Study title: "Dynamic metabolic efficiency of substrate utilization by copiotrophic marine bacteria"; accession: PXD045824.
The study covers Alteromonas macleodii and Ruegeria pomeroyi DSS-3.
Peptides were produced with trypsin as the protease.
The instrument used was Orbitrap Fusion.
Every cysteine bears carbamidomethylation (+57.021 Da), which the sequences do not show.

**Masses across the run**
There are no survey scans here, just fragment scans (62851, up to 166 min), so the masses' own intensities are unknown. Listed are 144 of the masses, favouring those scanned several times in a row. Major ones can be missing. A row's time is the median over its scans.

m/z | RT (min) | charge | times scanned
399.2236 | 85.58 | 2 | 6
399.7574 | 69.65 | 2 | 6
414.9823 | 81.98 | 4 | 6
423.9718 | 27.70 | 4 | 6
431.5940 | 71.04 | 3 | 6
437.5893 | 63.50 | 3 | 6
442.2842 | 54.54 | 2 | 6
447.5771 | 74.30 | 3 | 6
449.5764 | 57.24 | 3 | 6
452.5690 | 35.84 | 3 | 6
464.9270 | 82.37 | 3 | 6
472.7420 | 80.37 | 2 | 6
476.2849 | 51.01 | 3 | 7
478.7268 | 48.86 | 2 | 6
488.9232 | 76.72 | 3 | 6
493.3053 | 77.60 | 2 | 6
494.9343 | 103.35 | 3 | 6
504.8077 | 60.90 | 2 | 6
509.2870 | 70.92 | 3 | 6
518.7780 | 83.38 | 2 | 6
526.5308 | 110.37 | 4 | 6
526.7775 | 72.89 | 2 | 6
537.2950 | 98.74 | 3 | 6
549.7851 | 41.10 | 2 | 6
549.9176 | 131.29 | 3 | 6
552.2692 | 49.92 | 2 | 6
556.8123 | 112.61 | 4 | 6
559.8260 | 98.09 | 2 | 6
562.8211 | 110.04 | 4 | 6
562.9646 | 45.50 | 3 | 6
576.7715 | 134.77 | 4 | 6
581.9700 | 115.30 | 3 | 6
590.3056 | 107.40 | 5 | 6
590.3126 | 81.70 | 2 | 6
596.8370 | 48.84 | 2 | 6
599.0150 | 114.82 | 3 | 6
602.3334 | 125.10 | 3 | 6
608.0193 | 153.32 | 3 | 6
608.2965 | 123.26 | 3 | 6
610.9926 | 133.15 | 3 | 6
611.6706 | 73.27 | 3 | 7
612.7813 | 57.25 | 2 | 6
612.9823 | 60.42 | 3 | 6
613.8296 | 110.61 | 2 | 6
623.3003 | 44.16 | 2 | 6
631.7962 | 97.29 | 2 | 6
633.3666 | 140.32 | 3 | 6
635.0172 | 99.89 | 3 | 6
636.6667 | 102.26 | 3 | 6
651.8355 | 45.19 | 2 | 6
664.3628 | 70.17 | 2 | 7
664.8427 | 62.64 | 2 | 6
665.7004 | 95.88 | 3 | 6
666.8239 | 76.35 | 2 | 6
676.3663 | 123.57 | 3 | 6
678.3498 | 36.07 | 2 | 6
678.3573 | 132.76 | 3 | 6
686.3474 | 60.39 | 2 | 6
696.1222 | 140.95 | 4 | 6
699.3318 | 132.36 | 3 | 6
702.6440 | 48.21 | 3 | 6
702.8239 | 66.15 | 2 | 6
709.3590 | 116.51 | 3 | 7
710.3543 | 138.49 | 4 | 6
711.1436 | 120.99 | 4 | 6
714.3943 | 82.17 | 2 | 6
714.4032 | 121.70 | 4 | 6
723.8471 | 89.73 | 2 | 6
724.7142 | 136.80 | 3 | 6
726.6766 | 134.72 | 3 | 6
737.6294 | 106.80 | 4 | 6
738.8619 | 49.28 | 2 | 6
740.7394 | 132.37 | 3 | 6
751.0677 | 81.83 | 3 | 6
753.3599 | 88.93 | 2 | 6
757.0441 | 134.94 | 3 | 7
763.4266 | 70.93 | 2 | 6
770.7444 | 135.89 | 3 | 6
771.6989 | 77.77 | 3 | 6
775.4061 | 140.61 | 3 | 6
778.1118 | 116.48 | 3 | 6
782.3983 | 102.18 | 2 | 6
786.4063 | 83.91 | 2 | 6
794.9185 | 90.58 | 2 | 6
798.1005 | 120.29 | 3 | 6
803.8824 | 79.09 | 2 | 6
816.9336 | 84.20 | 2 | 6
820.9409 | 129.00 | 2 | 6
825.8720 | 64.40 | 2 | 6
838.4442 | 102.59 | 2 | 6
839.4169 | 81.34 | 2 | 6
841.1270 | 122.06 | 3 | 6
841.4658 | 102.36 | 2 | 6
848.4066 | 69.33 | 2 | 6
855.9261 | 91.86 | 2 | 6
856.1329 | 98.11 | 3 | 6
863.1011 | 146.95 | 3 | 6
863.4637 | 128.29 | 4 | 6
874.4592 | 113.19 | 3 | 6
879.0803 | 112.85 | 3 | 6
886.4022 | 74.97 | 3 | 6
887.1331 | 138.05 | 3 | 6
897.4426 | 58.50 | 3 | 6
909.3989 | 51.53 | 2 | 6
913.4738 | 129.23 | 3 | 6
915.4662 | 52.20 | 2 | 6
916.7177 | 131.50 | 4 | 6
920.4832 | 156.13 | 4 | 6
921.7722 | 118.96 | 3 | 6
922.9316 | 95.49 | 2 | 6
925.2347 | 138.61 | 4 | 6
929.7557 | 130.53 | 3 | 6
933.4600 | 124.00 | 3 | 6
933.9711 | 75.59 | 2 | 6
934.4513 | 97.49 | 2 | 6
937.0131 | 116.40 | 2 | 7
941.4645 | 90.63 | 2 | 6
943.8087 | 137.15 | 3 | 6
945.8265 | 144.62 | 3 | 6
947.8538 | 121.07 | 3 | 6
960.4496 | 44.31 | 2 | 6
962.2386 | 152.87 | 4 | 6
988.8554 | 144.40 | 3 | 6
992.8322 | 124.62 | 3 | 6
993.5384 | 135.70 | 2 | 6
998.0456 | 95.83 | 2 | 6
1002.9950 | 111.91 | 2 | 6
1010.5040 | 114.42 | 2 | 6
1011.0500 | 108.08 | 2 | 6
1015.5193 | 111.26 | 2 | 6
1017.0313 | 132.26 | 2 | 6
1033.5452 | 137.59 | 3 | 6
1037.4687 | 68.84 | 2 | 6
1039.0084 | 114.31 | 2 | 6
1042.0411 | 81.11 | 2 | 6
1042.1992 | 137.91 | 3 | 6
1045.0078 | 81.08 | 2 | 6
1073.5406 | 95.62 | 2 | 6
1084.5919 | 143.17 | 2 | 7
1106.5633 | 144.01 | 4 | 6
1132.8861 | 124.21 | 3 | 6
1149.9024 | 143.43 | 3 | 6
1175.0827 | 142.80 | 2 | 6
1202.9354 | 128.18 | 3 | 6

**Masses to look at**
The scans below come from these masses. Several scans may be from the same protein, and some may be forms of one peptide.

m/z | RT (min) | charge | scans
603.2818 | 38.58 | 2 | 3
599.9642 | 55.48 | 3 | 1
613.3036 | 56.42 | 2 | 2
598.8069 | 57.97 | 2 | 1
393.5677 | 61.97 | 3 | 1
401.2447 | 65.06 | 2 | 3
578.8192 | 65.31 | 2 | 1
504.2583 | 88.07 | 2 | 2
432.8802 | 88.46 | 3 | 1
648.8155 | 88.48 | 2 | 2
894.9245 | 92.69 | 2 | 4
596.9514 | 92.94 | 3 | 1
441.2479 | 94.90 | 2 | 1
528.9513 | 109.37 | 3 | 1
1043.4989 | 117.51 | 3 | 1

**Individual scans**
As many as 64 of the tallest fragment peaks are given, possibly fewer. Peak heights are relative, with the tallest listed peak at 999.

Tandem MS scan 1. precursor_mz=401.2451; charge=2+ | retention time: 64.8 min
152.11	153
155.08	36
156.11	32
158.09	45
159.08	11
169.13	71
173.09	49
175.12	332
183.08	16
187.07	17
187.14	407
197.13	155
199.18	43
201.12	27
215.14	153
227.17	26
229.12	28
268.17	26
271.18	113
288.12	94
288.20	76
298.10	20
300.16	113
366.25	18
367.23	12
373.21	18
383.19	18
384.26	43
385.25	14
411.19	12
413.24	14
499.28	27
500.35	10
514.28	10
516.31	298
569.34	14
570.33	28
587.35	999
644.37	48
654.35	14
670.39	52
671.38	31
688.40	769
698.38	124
Rank 1: LTADLIR
Probability: 99%
Runners-up: nothing close
From: Succinyl-diaminopimelate desuccinylase (dapE, Q5LN80)
Peak annotations:
- y1 +R, 175.12
- y2 +I, 288.20
- y4 +DL, 516.31
- y5 +A, 587.35
- y6 +T, 688.40
- b2 +LT, 215.14
- b5 +ADL, 514.28
- y1-NH3, 158.09
- y2-NH3, 271.18
- y3-NH3, 384.26
- y4-NH3, 499.28
- y5-H2O, 569.34
- y5-NH3, 570.33
- y6-H2O, 670.39
- b2-H2O, 197.13
- b3-H2O, 268.17
- b4-H2O, 383.19
- a2, 187.14
- int(TA-H2O), 155.08
- int(AD-CO), 159.08
- int(TA), 173.09
- int(AD), 187.07
- int(LI-CO), 199.18
- int(DL-CO), 201.12
- int(LI), 227.17
- int(DL), 229.12
- int(TAD), 288.12
- int(ADL), 300.16
- int(ADLI), 413.24

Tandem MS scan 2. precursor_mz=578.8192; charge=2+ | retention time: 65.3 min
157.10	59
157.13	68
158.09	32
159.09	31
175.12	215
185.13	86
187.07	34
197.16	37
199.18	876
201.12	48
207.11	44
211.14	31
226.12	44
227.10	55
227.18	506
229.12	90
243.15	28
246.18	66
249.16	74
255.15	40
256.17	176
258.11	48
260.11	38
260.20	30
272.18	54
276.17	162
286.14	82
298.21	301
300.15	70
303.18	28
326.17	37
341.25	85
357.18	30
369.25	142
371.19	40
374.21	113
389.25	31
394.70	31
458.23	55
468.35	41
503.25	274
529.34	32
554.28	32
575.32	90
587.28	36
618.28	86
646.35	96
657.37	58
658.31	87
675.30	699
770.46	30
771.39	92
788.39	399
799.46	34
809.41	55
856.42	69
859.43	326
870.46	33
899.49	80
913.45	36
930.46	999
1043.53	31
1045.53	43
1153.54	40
Rank 1: LIAALGDEAQR
Probability: 99%
Runners-up: nothing close
From: Acyl-CoA dehydrogenase family protein (SPO0775, Q5LVC7)
Peak annotations:
- y1 +R, 175.12
- y2 +Q, 303.18
- y3 +A, 374.21
- y4 +E, 503.25
- y5 +D, 618.28
- y6 +G, 675.30
- y7 +L, 788.39
- y7^2, 394.70
- y8 +A, 859.43
- y9 +A, 930.46
- b2 +LI, 227.18
- b3 +A, 298.21
- b4 +A, 369.25
- y1-NH3, 158.09
- a2, 199.18
- a4, 341.25
- int(IA-CO), 157.13
- int(IA), 185.13
- int(IAA), 256.17
- int(LGD), 286.14

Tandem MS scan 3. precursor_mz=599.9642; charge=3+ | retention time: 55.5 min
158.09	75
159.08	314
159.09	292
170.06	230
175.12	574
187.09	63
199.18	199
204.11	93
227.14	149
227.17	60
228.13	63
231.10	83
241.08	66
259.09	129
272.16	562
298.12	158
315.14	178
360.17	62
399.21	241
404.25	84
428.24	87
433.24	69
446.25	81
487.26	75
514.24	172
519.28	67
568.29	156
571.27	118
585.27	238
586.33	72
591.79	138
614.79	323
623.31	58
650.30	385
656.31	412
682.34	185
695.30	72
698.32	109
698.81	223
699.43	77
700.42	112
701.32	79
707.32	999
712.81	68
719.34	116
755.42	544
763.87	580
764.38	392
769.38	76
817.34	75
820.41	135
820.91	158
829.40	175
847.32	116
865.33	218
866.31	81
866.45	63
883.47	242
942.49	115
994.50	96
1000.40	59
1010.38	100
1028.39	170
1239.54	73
Rank 1: SALINASGHLDSADRDR
Probability: 99%
Runners-up: nothing close
From: Acyl-CoA dehydrogenase family protein (SPO0775, Q5LVC7)
Peak annotations:
- y1 +R, 175.12
- y3 +RD, 446.25
- y6 +SAD, 719.34
- y6^2, 360.17
- y10^2, 571.27
- y11^2 +S, 614.79
- y12^2 +A, 650.30
- y13^2 +N, 707.32
- y14^2 +I, 763.87
- y15^2 +L, 820.41
- b2 +SA, 159.08
- b3 +L, 272.16
- y1-NH3, 158.09
- y3-H2O, 428.24
- y7-NH3, 817.34
- y13-H2O^2, 698.32
- y13-NH3^2, 698.81
- int(LI-CO), 199.18
- int(LI), 227.17
- int(IN), 228.13
- y15^2+i, 820.91
Further peaks fit a co-eluting peptide: EELFYDKEK (2+), giving b2 259.09, y3 404.25, y4 519.28, y5 682.34, y7 942.49

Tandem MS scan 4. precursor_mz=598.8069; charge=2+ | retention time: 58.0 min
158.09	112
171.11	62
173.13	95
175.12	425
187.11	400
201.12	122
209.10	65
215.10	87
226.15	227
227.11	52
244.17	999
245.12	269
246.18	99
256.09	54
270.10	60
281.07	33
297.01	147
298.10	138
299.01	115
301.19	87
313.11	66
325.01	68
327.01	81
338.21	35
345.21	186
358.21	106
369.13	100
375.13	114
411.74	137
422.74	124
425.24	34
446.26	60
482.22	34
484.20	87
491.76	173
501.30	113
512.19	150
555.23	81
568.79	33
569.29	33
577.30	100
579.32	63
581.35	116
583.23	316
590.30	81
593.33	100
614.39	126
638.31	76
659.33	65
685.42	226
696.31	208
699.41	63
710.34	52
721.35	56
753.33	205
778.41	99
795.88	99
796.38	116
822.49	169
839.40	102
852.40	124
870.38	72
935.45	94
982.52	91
Rank 1: DVCHALGVTPK
Probability: 99%
Runners-up: nothing close
From: Methylenetetrahydrofolate reductase (metF, Q5LP36)
Peak annotations:
- y2 +PK, 244.17
- y3 +T, 345.21
- y5 +GV, 501.30
- y6 +L, 614.39
- y7 +A, 685.42
- y8 +H, 822.49
- y8^2, 411.74
- y9 +C, 982.52
- y9^2, 491.76
- b2 +DV, 215.10
- b3 +C, 375.13
- b4 +H, 512.19
- b5 +A, 583.23
- b6 +L, 696.31
- b7 +G, 753.33
- b8 +V, 852.40
- y2-H2O, 226.15
- b9-H2O, 935.45
- a2, 187.11
- a4, 484.20
- a5, 555.23
- parent-NH3^2, 590.30
- int(LG), 171.11
- int(VT-CO), 173.13
- int(VT), 201.12
- int(HA), 209.10
- int(CH-CO), 270.10
- int(CH), 298.10
- int(CHA), 369.13

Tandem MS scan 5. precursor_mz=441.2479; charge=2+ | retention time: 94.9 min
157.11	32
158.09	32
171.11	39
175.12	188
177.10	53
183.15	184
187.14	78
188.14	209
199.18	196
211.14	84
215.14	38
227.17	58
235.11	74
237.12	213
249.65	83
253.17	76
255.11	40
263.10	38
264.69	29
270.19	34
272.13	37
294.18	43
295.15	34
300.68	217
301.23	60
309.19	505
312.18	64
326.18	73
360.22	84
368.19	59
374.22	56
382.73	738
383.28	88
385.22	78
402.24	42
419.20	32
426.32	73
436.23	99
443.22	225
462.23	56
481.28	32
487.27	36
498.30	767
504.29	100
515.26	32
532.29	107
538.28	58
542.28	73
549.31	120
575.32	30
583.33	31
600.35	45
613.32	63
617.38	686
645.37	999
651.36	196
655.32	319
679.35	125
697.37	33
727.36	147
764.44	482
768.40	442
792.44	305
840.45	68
Rank 1: ILRDFFA
Probability: 99%
Runners-up: nothing close
From: Succinyl-diaminopimelate desuccinylase (dapE, Q5LN80)
Peak annotations:
- y2 +FA, 237.12
- y5 +RDF, 655.32
- y6 +L, 768.40
- b2 +IL, 227.17
- b3 +R, 383.28
- b4 +D, 498.30
- b4^2, 249.65
- b5 +F, 645.37
- b6 +F, 792.44
- b4-NH3, 481.28
- a2, 199.18
- a5, 617.38
- a6, 764.44
- int(LRD), 385.22
- int(RDF), 419.20
- int(LRDF), 532.29

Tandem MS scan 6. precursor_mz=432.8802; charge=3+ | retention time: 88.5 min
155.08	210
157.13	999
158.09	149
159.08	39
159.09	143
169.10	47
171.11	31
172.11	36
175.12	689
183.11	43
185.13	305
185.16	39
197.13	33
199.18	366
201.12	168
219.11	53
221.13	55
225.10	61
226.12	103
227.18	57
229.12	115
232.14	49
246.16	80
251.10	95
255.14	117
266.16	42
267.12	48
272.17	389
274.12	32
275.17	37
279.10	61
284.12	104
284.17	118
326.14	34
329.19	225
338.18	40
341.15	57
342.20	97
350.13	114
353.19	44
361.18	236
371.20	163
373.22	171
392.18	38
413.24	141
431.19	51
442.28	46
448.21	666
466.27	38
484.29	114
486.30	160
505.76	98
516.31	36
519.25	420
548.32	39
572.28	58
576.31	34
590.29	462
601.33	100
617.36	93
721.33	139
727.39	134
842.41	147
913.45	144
Rank 1: ALLDYMAASGER
Probability: 99%
Runners-up: nothing close
From: Succinyl-diaminopimelate desuccinylase (dapE, Q5LN80)
Peak annotations:
- y1 +R, 175.12
- y3 +GE, 361.18
- y4 +S, 448.21
- y5 +A, 519.25
- y6 +A, 590.29
- y7 +M, 721.33
- b2 +AL, 185.13
- b4 +LD, 413.24
- y1-NH3, 158.09
- y4-NH3, 431.19
- y6-H2O, 572.28
- a2, 157.13
- int(AS), 159.08
- int(LL-CO), 199.18
- int(LD-CO), 201.12
- int(LL), 227.18
- int(LD), 229.12
- int(DY-CO), 251.10
- int(MAA), 274.12
- int(DY), 279.10
- int(LLD), 342.20
- int(LDY), 392.18

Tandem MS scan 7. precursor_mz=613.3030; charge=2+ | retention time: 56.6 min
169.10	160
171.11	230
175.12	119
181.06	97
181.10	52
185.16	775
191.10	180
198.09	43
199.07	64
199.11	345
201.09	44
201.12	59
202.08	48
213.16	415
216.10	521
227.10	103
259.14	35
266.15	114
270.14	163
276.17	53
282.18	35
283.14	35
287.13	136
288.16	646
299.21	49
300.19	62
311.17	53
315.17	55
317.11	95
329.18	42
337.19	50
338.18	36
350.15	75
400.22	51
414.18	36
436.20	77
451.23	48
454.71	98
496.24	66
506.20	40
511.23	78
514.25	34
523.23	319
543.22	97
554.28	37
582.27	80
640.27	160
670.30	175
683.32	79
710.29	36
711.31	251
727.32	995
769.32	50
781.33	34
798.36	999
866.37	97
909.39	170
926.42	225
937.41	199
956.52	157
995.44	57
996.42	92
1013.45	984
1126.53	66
Rank 1: VLSQAGFSCTR
Probability: 99%
Runners-up: nothing close
From: Succinyl-diaminopimelate desuccinylase (dapE, Q5LN80)
Peak annotations:
- y1 +R, 175.12
- y2 +T, 276.17
- y3 +C, 436.20
- y4 +S, 523.23
- y5 +F, 670.30
- y6 +G, 727.32
- y7 +A, 798.36
- y8 +Q, 926.42
- y9 +S, 1013.45
- y10 +L, 1126.53
- b2 +VL, 213.16
- b3 +S, 300.19
- y2-NH3, 259.14
- y4-NH3, 506.20
- y6-NH3, 710.29
- y7-NH3, 781.33
- y8-NH3, 909.39
- y8-H2O^2, 454.71
- y9-H2O, 995.44
- y9-NH3, 996.42
- b3-H2O, 282.18
- a2, 185.16
- int(SQ-H2O), 198.09
- int(LS), 201.12
- int(SQ), 216.10
- int(SQA), 287.13
- int(LSQ-H2O), 311.17
- int(LSQ), 329.18
- int(LSQA), 400.22
Further peaks fit a co-eluting peptide: APPAGGMEPEPTA (2+), giving b2 169.10, y2 191.10, b3 266.15, y3 288.16, b4 337.19, b6 451.23, y5 514.25, b7 582.27, b8 711.31, b10 937.41

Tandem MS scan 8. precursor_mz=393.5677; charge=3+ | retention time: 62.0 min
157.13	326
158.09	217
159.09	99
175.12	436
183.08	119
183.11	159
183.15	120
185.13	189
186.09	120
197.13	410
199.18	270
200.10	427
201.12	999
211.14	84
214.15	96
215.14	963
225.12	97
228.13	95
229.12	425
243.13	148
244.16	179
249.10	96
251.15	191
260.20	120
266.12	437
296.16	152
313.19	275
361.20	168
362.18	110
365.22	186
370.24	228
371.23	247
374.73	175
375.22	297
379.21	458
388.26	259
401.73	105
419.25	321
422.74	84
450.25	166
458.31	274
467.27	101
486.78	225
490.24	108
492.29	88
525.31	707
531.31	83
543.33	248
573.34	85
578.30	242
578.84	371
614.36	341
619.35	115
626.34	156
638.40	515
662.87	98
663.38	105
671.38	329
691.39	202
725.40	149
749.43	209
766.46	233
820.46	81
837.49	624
Rank 1: VEIAQIHQLK
Probability: 99%
Runners-up: nothing close
From: Succinyl-diaminopimelate desuccinylase (dapE, Q5LN80)
Peak annotations:
- y2 +LK, 260.20
- y3 +Q, 388.26
- y4 +H, 525.31
- y5 +I, 638.40
- y6 +Q, 766.46
- y7 +A, 837.49
- y7^2, 419.25
- b2 +VE, 229.12
- y3-H2O, 370.24
- y3-NH3, 371.23
- y6-NH3, 749.43
- y6-NH3^2, 375.22
- y7-NH3, 820.46
- y9-H2O^2, 531.31
- a2, 201.12
- int(IAQ), 313.19
- int(QIH), 379.21
- int(AQIH), 450.25
- int(IHQL), 492.29

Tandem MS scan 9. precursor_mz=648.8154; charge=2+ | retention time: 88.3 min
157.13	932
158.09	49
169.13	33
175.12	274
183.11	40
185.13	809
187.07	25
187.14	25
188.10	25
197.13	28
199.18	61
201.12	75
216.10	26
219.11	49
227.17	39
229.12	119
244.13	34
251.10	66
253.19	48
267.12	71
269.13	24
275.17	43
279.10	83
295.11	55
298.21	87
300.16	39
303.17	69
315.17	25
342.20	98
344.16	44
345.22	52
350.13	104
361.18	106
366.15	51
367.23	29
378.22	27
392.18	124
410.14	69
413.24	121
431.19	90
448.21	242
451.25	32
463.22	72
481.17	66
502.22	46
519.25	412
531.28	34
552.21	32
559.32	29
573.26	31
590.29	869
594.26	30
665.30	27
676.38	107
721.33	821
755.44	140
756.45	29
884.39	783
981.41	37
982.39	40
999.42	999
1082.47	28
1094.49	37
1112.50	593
Same neutral mass as scan 6, in a different charge state and at about the same time. Shared peaks include scan 6's b2, b4, y1, y3, y4, y5, y6 and y7.
Rank 1: ALLDYMAASGER
Probability: 99%
Runners-up: nothing close
From: Succinyl-diaminopimelate desuccinylase (dapE, Q5LN80)
Peak annotations:
- y1 +R, 175.12
- y3 +GE, 361.18
- y4 +S, 448.21
- y5 +A, 519.25
- y6 +A, 590.29
- y7 +M, 721.33
- y8 +Y, 884.39
- y9 +D, 999.42
- y10 +L, 1112.50
- b2 +AL, 185.13
- b3 +L, 298.21
- b4 +D, 413.24
- y1-NH3, 158.09
- y3-NH3, 344.16
- y4-NH3, 431.19
- y5-NH3, 502.22
- y6-NH3, 573.26
- y9-H2O, 981.41
- y9-NH3, 982.39
- y10-H2O, 1094.49
- a2, 157.13
- int(GE), 187.07
- int(LL-CO), 199.18
- int(LD-CO), 201.12
- int(ASG), 216.10
- int(LL), 227.17
- int(LD), 229.12
- int(DY-CO), 251.10
- int(YM-CO), 267.12
- int(DY), 279.10
- int(YM), 295.11
- int(LLD), 342.20
- int(YMA), 366.15
- int(LDY), 392.18
- int(DYM), 410.14
- int(DYMA), 481.17

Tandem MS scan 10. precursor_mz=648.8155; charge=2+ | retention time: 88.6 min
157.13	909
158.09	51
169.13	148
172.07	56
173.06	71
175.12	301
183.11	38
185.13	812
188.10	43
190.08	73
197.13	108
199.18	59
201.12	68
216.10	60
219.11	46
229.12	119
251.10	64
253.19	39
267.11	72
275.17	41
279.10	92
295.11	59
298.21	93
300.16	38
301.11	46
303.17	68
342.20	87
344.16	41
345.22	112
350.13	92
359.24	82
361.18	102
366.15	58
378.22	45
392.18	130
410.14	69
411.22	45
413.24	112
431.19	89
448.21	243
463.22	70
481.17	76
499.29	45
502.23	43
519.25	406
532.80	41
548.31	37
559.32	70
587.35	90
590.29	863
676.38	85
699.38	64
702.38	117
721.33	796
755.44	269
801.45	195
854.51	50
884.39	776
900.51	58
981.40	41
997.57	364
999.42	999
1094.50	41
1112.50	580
Same precursor as scan 9 and at about the same time. Shared peaks include scan 9's y3, y4, y5, y6, y7, y8, y9 and y10.
Rank 1: ALLDYMAASGER
Probability: 99%
Runners-up: nothing close
From: Succinyl-diaminopimelate desuccinylase (dapE, Q5LN80)
Peak annotations:
- y1 +R, 175.12
- y3 +GE, 361.18
- y4 +S, 448.21
- y5 +A, 519.25
- y6 +A, 590.29
- y7 +M, 721.33
- y8 +Y, 884.39
- y9 +D, 999.42
- y10 +L, 1112.50
- b2 +AL, 185.13
- b3 +L, 298.21
- b4 +D, 413.24
- y1-NH3, 158.09
- y3-NH3, 344.16
- y4-NH3, 431.19
- y5-NH3, 502.23
- y9-H2O, 981.40
- y10-H2O, 1094.50
- a2, 157.13
- int(LD-CO), 201.12
- int(ASG), 216.10
- int(LD), 229.12
- int(DY-CO), 251.10
- int(YM-CO), 267.11
- int(DY), 279.10
- int(YM), 295.11
- int(LLD), 342.20
- int(YMA), 366.15
- int(LDY), 392.18
- int(DYM), 410.14
- int(DYMA), 481.17
Further peaks fit a co-eluting peptide: DGQPVVDIDALR (2+), giving b2 173.06, b3 301.11, y3 359.24, y5 587.35, y6 702.38, y7 801.45, y8 900.51, y9 997.57

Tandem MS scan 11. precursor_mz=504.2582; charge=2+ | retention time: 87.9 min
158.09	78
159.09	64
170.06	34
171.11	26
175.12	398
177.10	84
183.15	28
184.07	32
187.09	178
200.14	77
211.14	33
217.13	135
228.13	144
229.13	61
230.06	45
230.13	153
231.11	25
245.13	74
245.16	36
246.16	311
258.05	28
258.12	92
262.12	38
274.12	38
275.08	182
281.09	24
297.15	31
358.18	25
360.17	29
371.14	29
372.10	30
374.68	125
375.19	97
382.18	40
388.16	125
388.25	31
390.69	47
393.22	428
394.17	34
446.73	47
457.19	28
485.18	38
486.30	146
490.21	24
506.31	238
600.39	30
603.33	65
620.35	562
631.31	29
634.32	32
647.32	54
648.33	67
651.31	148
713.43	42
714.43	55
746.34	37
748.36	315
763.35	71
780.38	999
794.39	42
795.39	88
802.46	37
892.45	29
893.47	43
Rank 1: GGICNLFAR
Probability: 99%
Runners-up: nothing close
From: Succinyl-diaminopimelate desuccinylase (dapE, Q5LN80)
Peak annotations:
- y1 +R, 175.12
- y2 +A, 246.16
- y3 +F, 393.22
- y4 +L, 506.31
- y5 +N, 620.35
- y6 +C, 780.38
- y6^2, 390.69
- y7 +I, 893.47
- b3 +GGI, 228.13
- b4 +C, 388.16
- y1-NH3, 158.09
- y2-NH3, 229.13
- y5-NH3, 603.33
- y6-NH3, 763.35
- y6-NH3^2, 382.18
- b5-NH3, 485.18
- a3, 200.14
- a4, 360.17
- int(GI), 171.11
- int(IC), 274.12
- int(CN), 275.08

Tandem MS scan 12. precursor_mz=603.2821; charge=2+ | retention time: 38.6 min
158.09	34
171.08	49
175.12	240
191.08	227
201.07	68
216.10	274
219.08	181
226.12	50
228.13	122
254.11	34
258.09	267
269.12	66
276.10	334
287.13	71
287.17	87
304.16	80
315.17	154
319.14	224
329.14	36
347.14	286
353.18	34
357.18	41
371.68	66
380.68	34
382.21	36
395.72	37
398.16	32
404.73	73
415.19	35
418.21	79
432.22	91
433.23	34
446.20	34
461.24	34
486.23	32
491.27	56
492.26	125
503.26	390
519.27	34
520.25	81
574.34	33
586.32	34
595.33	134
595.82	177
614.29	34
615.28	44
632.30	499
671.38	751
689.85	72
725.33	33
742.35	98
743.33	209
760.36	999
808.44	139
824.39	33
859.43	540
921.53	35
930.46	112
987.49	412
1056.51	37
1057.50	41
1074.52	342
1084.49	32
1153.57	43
Rank 1: MSGAVQEAQER
Probability: 99%
Runners-up: nothing close
From: Uncharacterized protein (SPO2779, Q5LPS0)
Peak annotations:
- y1 +R, 175.12
- y2 +E, 304.16
- y3 +Q, 432.22
- y4 +A, 503.26
- y5 +E, 632.30
- y6 +Q, 760.36
- y6^2, 380.68
- y7 +V, 859.43
- y8 +A, 930.46
- y9 +G, 987.49
- y10 +S, 1074.52
- b2 +MS, 219.08
- b3 +G, 276.10
- b4 +A, 347.14
- b5 +V, 446.20
- y1-NH3, 158.09
- y2-NH3, 287.13
- y3-NH3, 415.19
- y4-NH3, 486.23
- y5-H2O, 614.29
- y6-H2O, 742.35
- y6-NH3, 743.33
- y6-H2O^2, 371.68
- y10-H2O, 1056.51
- y10-NH3, 1057.50
- b2-H2O, 201.07
- b3-H2O, 258.09
- a2, 191.08
- a4, 319.14
- a5, 418.21
- int(SGA), 216.10
- int(VQ), 228.13
- int(SGAV), 315.17
- int(VQE), 357.18

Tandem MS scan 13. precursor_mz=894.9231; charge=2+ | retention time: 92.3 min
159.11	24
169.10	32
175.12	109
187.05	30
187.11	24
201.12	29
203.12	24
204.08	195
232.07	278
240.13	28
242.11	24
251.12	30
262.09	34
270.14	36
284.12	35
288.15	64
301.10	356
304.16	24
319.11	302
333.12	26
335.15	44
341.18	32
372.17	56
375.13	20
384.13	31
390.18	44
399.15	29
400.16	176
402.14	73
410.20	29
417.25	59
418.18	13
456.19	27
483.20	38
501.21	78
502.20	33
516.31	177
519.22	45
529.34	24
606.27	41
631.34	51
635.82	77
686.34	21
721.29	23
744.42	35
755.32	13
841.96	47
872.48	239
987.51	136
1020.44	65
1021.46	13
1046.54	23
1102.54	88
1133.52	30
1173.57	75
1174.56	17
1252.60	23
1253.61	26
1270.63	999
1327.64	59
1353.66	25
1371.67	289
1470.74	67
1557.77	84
Rank 1: CASVTPADDGALDVLER
Probability: 99%
Runners-up: nothing close
From: Succinyl-diaminopimelate desuccinylase (dapE, Q5LN80)
Peak annotations:
- y1 +R, 175.12
- y2 +E, 304.16
- y3 +L, 417.25
- y4 +V, 516.31
- y5 +D, 631.34
- y6 +L, 744.42
- y8 +GA, 872.48
- y9 +D, 987.51
- y10 +D, 1102.54
- y11 +A, 1173.57
- y12 +P, 1270.63
- y12^2, 635.82
- y13 +T, 1371.67
- y13^2, 686.34
- y14 +V, 1470.74
- y15 +S, 1557.77
- b2 +CA, 232.07
- b3 +S, 319.11
- b4 +V, 418.18
- b5 +T, 519.22
- y12-NH3, 1253.61
- y13-H2O, 1353.66
- b3-H2O, 301.10
- b4-H2O, 400.16
- b5-H2O, 501.21
- a2, 204.08
- a4, 390.18
- int(SV-CO), 159.11
- int(PA), 169.10
- int(SV), 187.11
- int(VT), 201.12
- int(TPA), 270.14
- int(PAD), 284.12
- int(SVT), 288.15
- int(PADD), 399.15

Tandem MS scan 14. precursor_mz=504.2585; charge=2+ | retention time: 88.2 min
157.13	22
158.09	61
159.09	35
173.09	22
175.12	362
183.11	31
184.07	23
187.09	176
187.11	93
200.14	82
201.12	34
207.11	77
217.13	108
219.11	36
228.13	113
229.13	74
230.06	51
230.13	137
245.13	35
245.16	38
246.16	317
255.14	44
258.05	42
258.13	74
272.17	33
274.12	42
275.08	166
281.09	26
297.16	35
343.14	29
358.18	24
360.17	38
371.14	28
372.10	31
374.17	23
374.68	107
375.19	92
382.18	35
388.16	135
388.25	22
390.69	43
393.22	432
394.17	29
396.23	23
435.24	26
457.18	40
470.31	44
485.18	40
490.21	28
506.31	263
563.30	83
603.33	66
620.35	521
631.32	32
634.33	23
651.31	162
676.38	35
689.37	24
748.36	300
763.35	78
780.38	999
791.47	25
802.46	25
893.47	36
Same precursor as scan 11 and at about the same time. Recurring here: scan 11's y1, y2, y3, y4, y5, y6, y6^2 and y7.
Rank 1: GGICNLFAR
Probability: 99%
Runners-up: nothing close
From: Succinyl-diaminopimelate desuccinylase (dapE, Q5LN80)
Peak annotations:
- y1 +R, 175.12
- y2 +A, 246.16
- y3 +F, 393.22
- y4 +L, 506.31
- y5 +N, 620.35
- y6 +C, 780.38
- y6^2, 390.69
- y7 +I, 893.47
- b3 +GGI, 228.13
- b4 +C, 388.16
- y1-NH3, 158.09
- y2-NH3, 229.13
- y5-NH3, 603.33
- y6-NH3, 763.35
- y6-NH3^2, 382.18
- b5-NH3, 485.18
- a3, 200.14
- a4, 360.17
- int(FA), 219.11
- int(IC), 274.12
- int(CN), 275.08

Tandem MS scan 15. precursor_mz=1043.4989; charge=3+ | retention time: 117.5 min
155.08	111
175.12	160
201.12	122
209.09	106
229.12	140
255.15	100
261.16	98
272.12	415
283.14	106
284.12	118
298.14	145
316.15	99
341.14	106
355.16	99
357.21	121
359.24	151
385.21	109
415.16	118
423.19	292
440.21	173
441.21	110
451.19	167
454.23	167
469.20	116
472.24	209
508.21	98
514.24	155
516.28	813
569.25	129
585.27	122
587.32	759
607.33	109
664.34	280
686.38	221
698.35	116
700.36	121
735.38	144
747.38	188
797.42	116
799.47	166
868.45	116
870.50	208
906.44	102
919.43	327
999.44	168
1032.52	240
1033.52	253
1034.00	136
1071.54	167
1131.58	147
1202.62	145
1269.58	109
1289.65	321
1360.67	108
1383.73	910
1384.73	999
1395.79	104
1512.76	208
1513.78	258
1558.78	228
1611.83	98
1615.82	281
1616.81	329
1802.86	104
Rank 1: none found
Some peaks fit a peptide that may have been co-isolated: GVDLSVEPGEMVALVAPSGAGK (2+), giving b3 272.12, b4 385.21, b5 472.24, y6 516.28, y7 587.32, y8 686.38, b7 700.36, y9 799.47, y10 870.50, y15 1383.73, y16 1512.76, y17 1611.83

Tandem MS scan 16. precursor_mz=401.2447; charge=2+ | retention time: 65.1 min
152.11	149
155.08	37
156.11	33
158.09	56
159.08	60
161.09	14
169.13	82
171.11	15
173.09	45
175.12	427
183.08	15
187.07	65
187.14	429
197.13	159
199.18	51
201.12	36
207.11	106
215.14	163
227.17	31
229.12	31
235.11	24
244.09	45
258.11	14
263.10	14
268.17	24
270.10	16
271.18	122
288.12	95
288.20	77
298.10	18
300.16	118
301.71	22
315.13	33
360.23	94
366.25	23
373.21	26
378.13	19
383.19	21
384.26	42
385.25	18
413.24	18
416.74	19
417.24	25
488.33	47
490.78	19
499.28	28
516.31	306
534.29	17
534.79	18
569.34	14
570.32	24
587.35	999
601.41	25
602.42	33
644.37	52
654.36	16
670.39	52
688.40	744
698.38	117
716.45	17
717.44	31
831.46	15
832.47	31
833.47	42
The same precursor as scan 1 and at about the same time. Shared peaks include scan 1's b2, y1, y2, y4, y5 and y6.
Rank 1: LTADLIR
Probability: 99%
Runners-up: nothing close
From: Succinyl-diaminopimelate desuccinylase (dapE, Q5LN80)
Peak annotations:
- y1 +R, 175.12
- y2 +I, 288.20
- y4 +DL, 516.31
- y5 +A, 587.35
- y6 +T, 688.40
- b2 +LT, 215.14
- y1-NH3, 158.09
- y2-NH3, 271.18
- y3-NH3, 384.26
- y4-NH3, 499.28
- y5-H2O, 569.34
- y5-NH3, 570.32
- y6-H2O, 670.39
- b2-H2O, 197.13
- b3-H2O, 268.17
- b4-H2O, 383.19
- a2, 187.14
- int(TA-H2O), 155.08
- int(AD-CO), 159.08
- int(TA), 173.09
- int(AD), 187.07
- int(LI-CO), 199.18
- int(DL-CO), 201.12
- int(LI), 227.17
- int(DL), 229.12
- int(TAD), 288.12
- int(ADL), 300.16
- int(ADLI), 413.24

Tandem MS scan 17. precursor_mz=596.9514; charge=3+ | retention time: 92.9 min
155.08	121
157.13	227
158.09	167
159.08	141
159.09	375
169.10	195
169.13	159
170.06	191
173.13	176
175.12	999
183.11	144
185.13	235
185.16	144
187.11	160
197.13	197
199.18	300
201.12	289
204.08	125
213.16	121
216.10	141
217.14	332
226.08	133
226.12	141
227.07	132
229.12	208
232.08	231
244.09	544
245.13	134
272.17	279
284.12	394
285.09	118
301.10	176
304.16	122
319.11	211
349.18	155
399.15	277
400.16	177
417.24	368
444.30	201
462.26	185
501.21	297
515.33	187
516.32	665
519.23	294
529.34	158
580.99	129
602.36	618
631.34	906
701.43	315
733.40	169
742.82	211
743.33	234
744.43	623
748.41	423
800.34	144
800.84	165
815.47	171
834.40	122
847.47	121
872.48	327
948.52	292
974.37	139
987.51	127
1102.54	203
The same neutral mass as scan 13, at another charge. Recurring here: scan 13's y2, y3, y4, y5, y6, y8, y9 and y10.
Rank 1: CASVTPADDGALDVLER
Probability: 99%
Runners-up: nothing close
From: Succinyl-diaminopimelate desuccinylase (dapE, Q5LN80)
Peak annotations:
- y1 +R, 175.12
- y2 +E, 304.16
- y3 +L, 417.24
- y4 +V, 516.32
- y5 +D, 631.34
- y6 +L, 744.43
- y7 +A, 815.47
- y8 +G, 872.48
- y9 +D, 987.51
- y10 +D, 1102.54
- b2 +CA, 232.08
- b3 +S, 319.11
- b5 +VT, 519.23
- y1-NH3, 158.09
- b3-H2O, 301.10
- b4-H2O, 400.16
- b5-H2O, 501.21
- a2, 204.08
- int(DGA), 244.09
- int(PAD), 284.12
- int(PADD), 399.15

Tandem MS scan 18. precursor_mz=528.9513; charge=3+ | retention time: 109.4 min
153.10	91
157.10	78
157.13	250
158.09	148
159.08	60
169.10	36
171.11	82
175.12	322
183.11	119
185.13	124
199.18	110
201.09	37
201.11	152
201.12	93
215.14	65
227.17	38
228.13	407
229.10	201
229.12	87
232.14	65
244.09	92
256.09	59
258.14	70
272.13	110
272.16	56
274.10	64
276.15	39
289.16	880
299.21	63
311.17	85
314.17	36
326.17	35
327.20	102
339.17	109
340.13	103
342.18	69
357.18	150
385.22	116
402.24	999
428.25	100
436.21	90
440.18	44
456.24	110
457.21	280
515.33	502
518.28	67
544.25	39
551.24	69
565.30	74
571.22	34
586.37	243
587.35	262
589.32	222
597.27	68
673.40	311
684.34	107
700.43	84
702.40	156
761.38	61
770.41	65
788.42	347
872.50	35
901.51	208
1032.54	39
Rank 1: AGVVEPMLDSAILGGR
Probability: 99%
Runners-up: nothing close
From: Acyl-CoA dehydrogenase family protein (SPO0775, Q5LVC7)
Peak annotations:
- y1 +R, 175.12
- y2 +G, 232.14
- y3 +G, 289.16
- y4 +L, 402.24
- y5 +I, 515.33
- y6 +A, 586.37
- y7 +S, 673.40
- y8 +D, 788.42
- y9 +L, 901.51
- y10 +M, 1032.54
- y11^2 +P, 565.30
- b3 +AGV, 228.13
- b4 +V, 327.20
- b5 +E, 456.24
- b7 +PM, 684.34
- y1-NH3, 158.09
- y3-NH3, 272.13
- y4-NH3, 385.22
- y8-H2O, 770.41
- a4, 299.21
- a5, 428.25
- int(GV), 157.10
- int(AI-CO), 157.13
- int(SA), 159.08
- int(LG), 171.11
- int(AI), 185.13
- int(IL-CO), 199.18
- int(PM-CO), 201.11
- int(VE-CO), 201.12
- int(IL), 227.17
- int(PM), 229.10
- int(VE), 229.12
- int(DSA-H2O), 256.09
- int(SAI), 272.16
- int(DSA), 274.10
- int(VEP), 326.17
- int(PML), 342.18
- int(VEPM), 457.21

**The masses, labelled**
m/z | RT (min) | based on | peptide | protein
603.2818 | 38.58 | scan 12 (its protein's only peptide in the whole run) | MSGAVQEAQER | Uncharacterized protein (Q5LPS0) (rests on one peptide)
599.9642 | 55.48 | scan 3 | SALINASGHLDSADRDR | Acyl-CoA dehydrogenase family protein (Q5LVC7)
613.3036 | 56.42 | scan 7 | VLSQAGFSCTR | dapE
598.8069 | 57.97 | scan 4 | DVCHALGVTPK | metF
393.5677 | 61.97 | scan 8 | VEIAQIHQLK | dapE
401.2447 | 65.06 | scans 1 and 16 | LTADLIR | dapE
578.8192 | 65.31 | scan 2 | LIAALGDEAQR | Acyl-CoA dehydrogenase family protein (Q5LVC7)
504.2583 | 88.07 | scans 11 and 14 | GGICNLFAR | dapE
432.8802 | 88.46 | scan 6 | ALLDYMAASGER | dapE
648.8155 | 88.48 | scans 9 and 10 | ALLDYMAASGER | dapE
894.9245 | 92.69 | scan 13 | CASVTPADDGALDVLER | dapE
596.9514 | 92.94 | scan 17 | CASVTPADDGALDVLER | dapE
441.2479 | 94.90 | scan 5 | ILRDFFA | dapE
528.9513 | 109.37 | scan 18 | AGVVEPMLDSAILGGR | Acyl-CoA dehydrogenase family protein (Q5LVC7)
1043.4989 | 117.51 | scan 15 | unlabelled | -

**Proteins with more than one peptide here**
- Scans 1, 5, 6, 7, 8, 9, 10, 11, 13, 14, 16 and 17: 7 peptides of Succinyl-diaminopimelate desuccinylase (dapE, Q5LN80). These scans cover residues 8-42, 46-54, 145-156, 359-368 and 374-380 of its 380 residues.
- Scans 2, 3 and 18: 3 peptides of Acyl-CoA dehydrogenase family protein (SPO0775, Q5LVC7). These scans cover residues 81-107 and 294-310 of its 375 residues.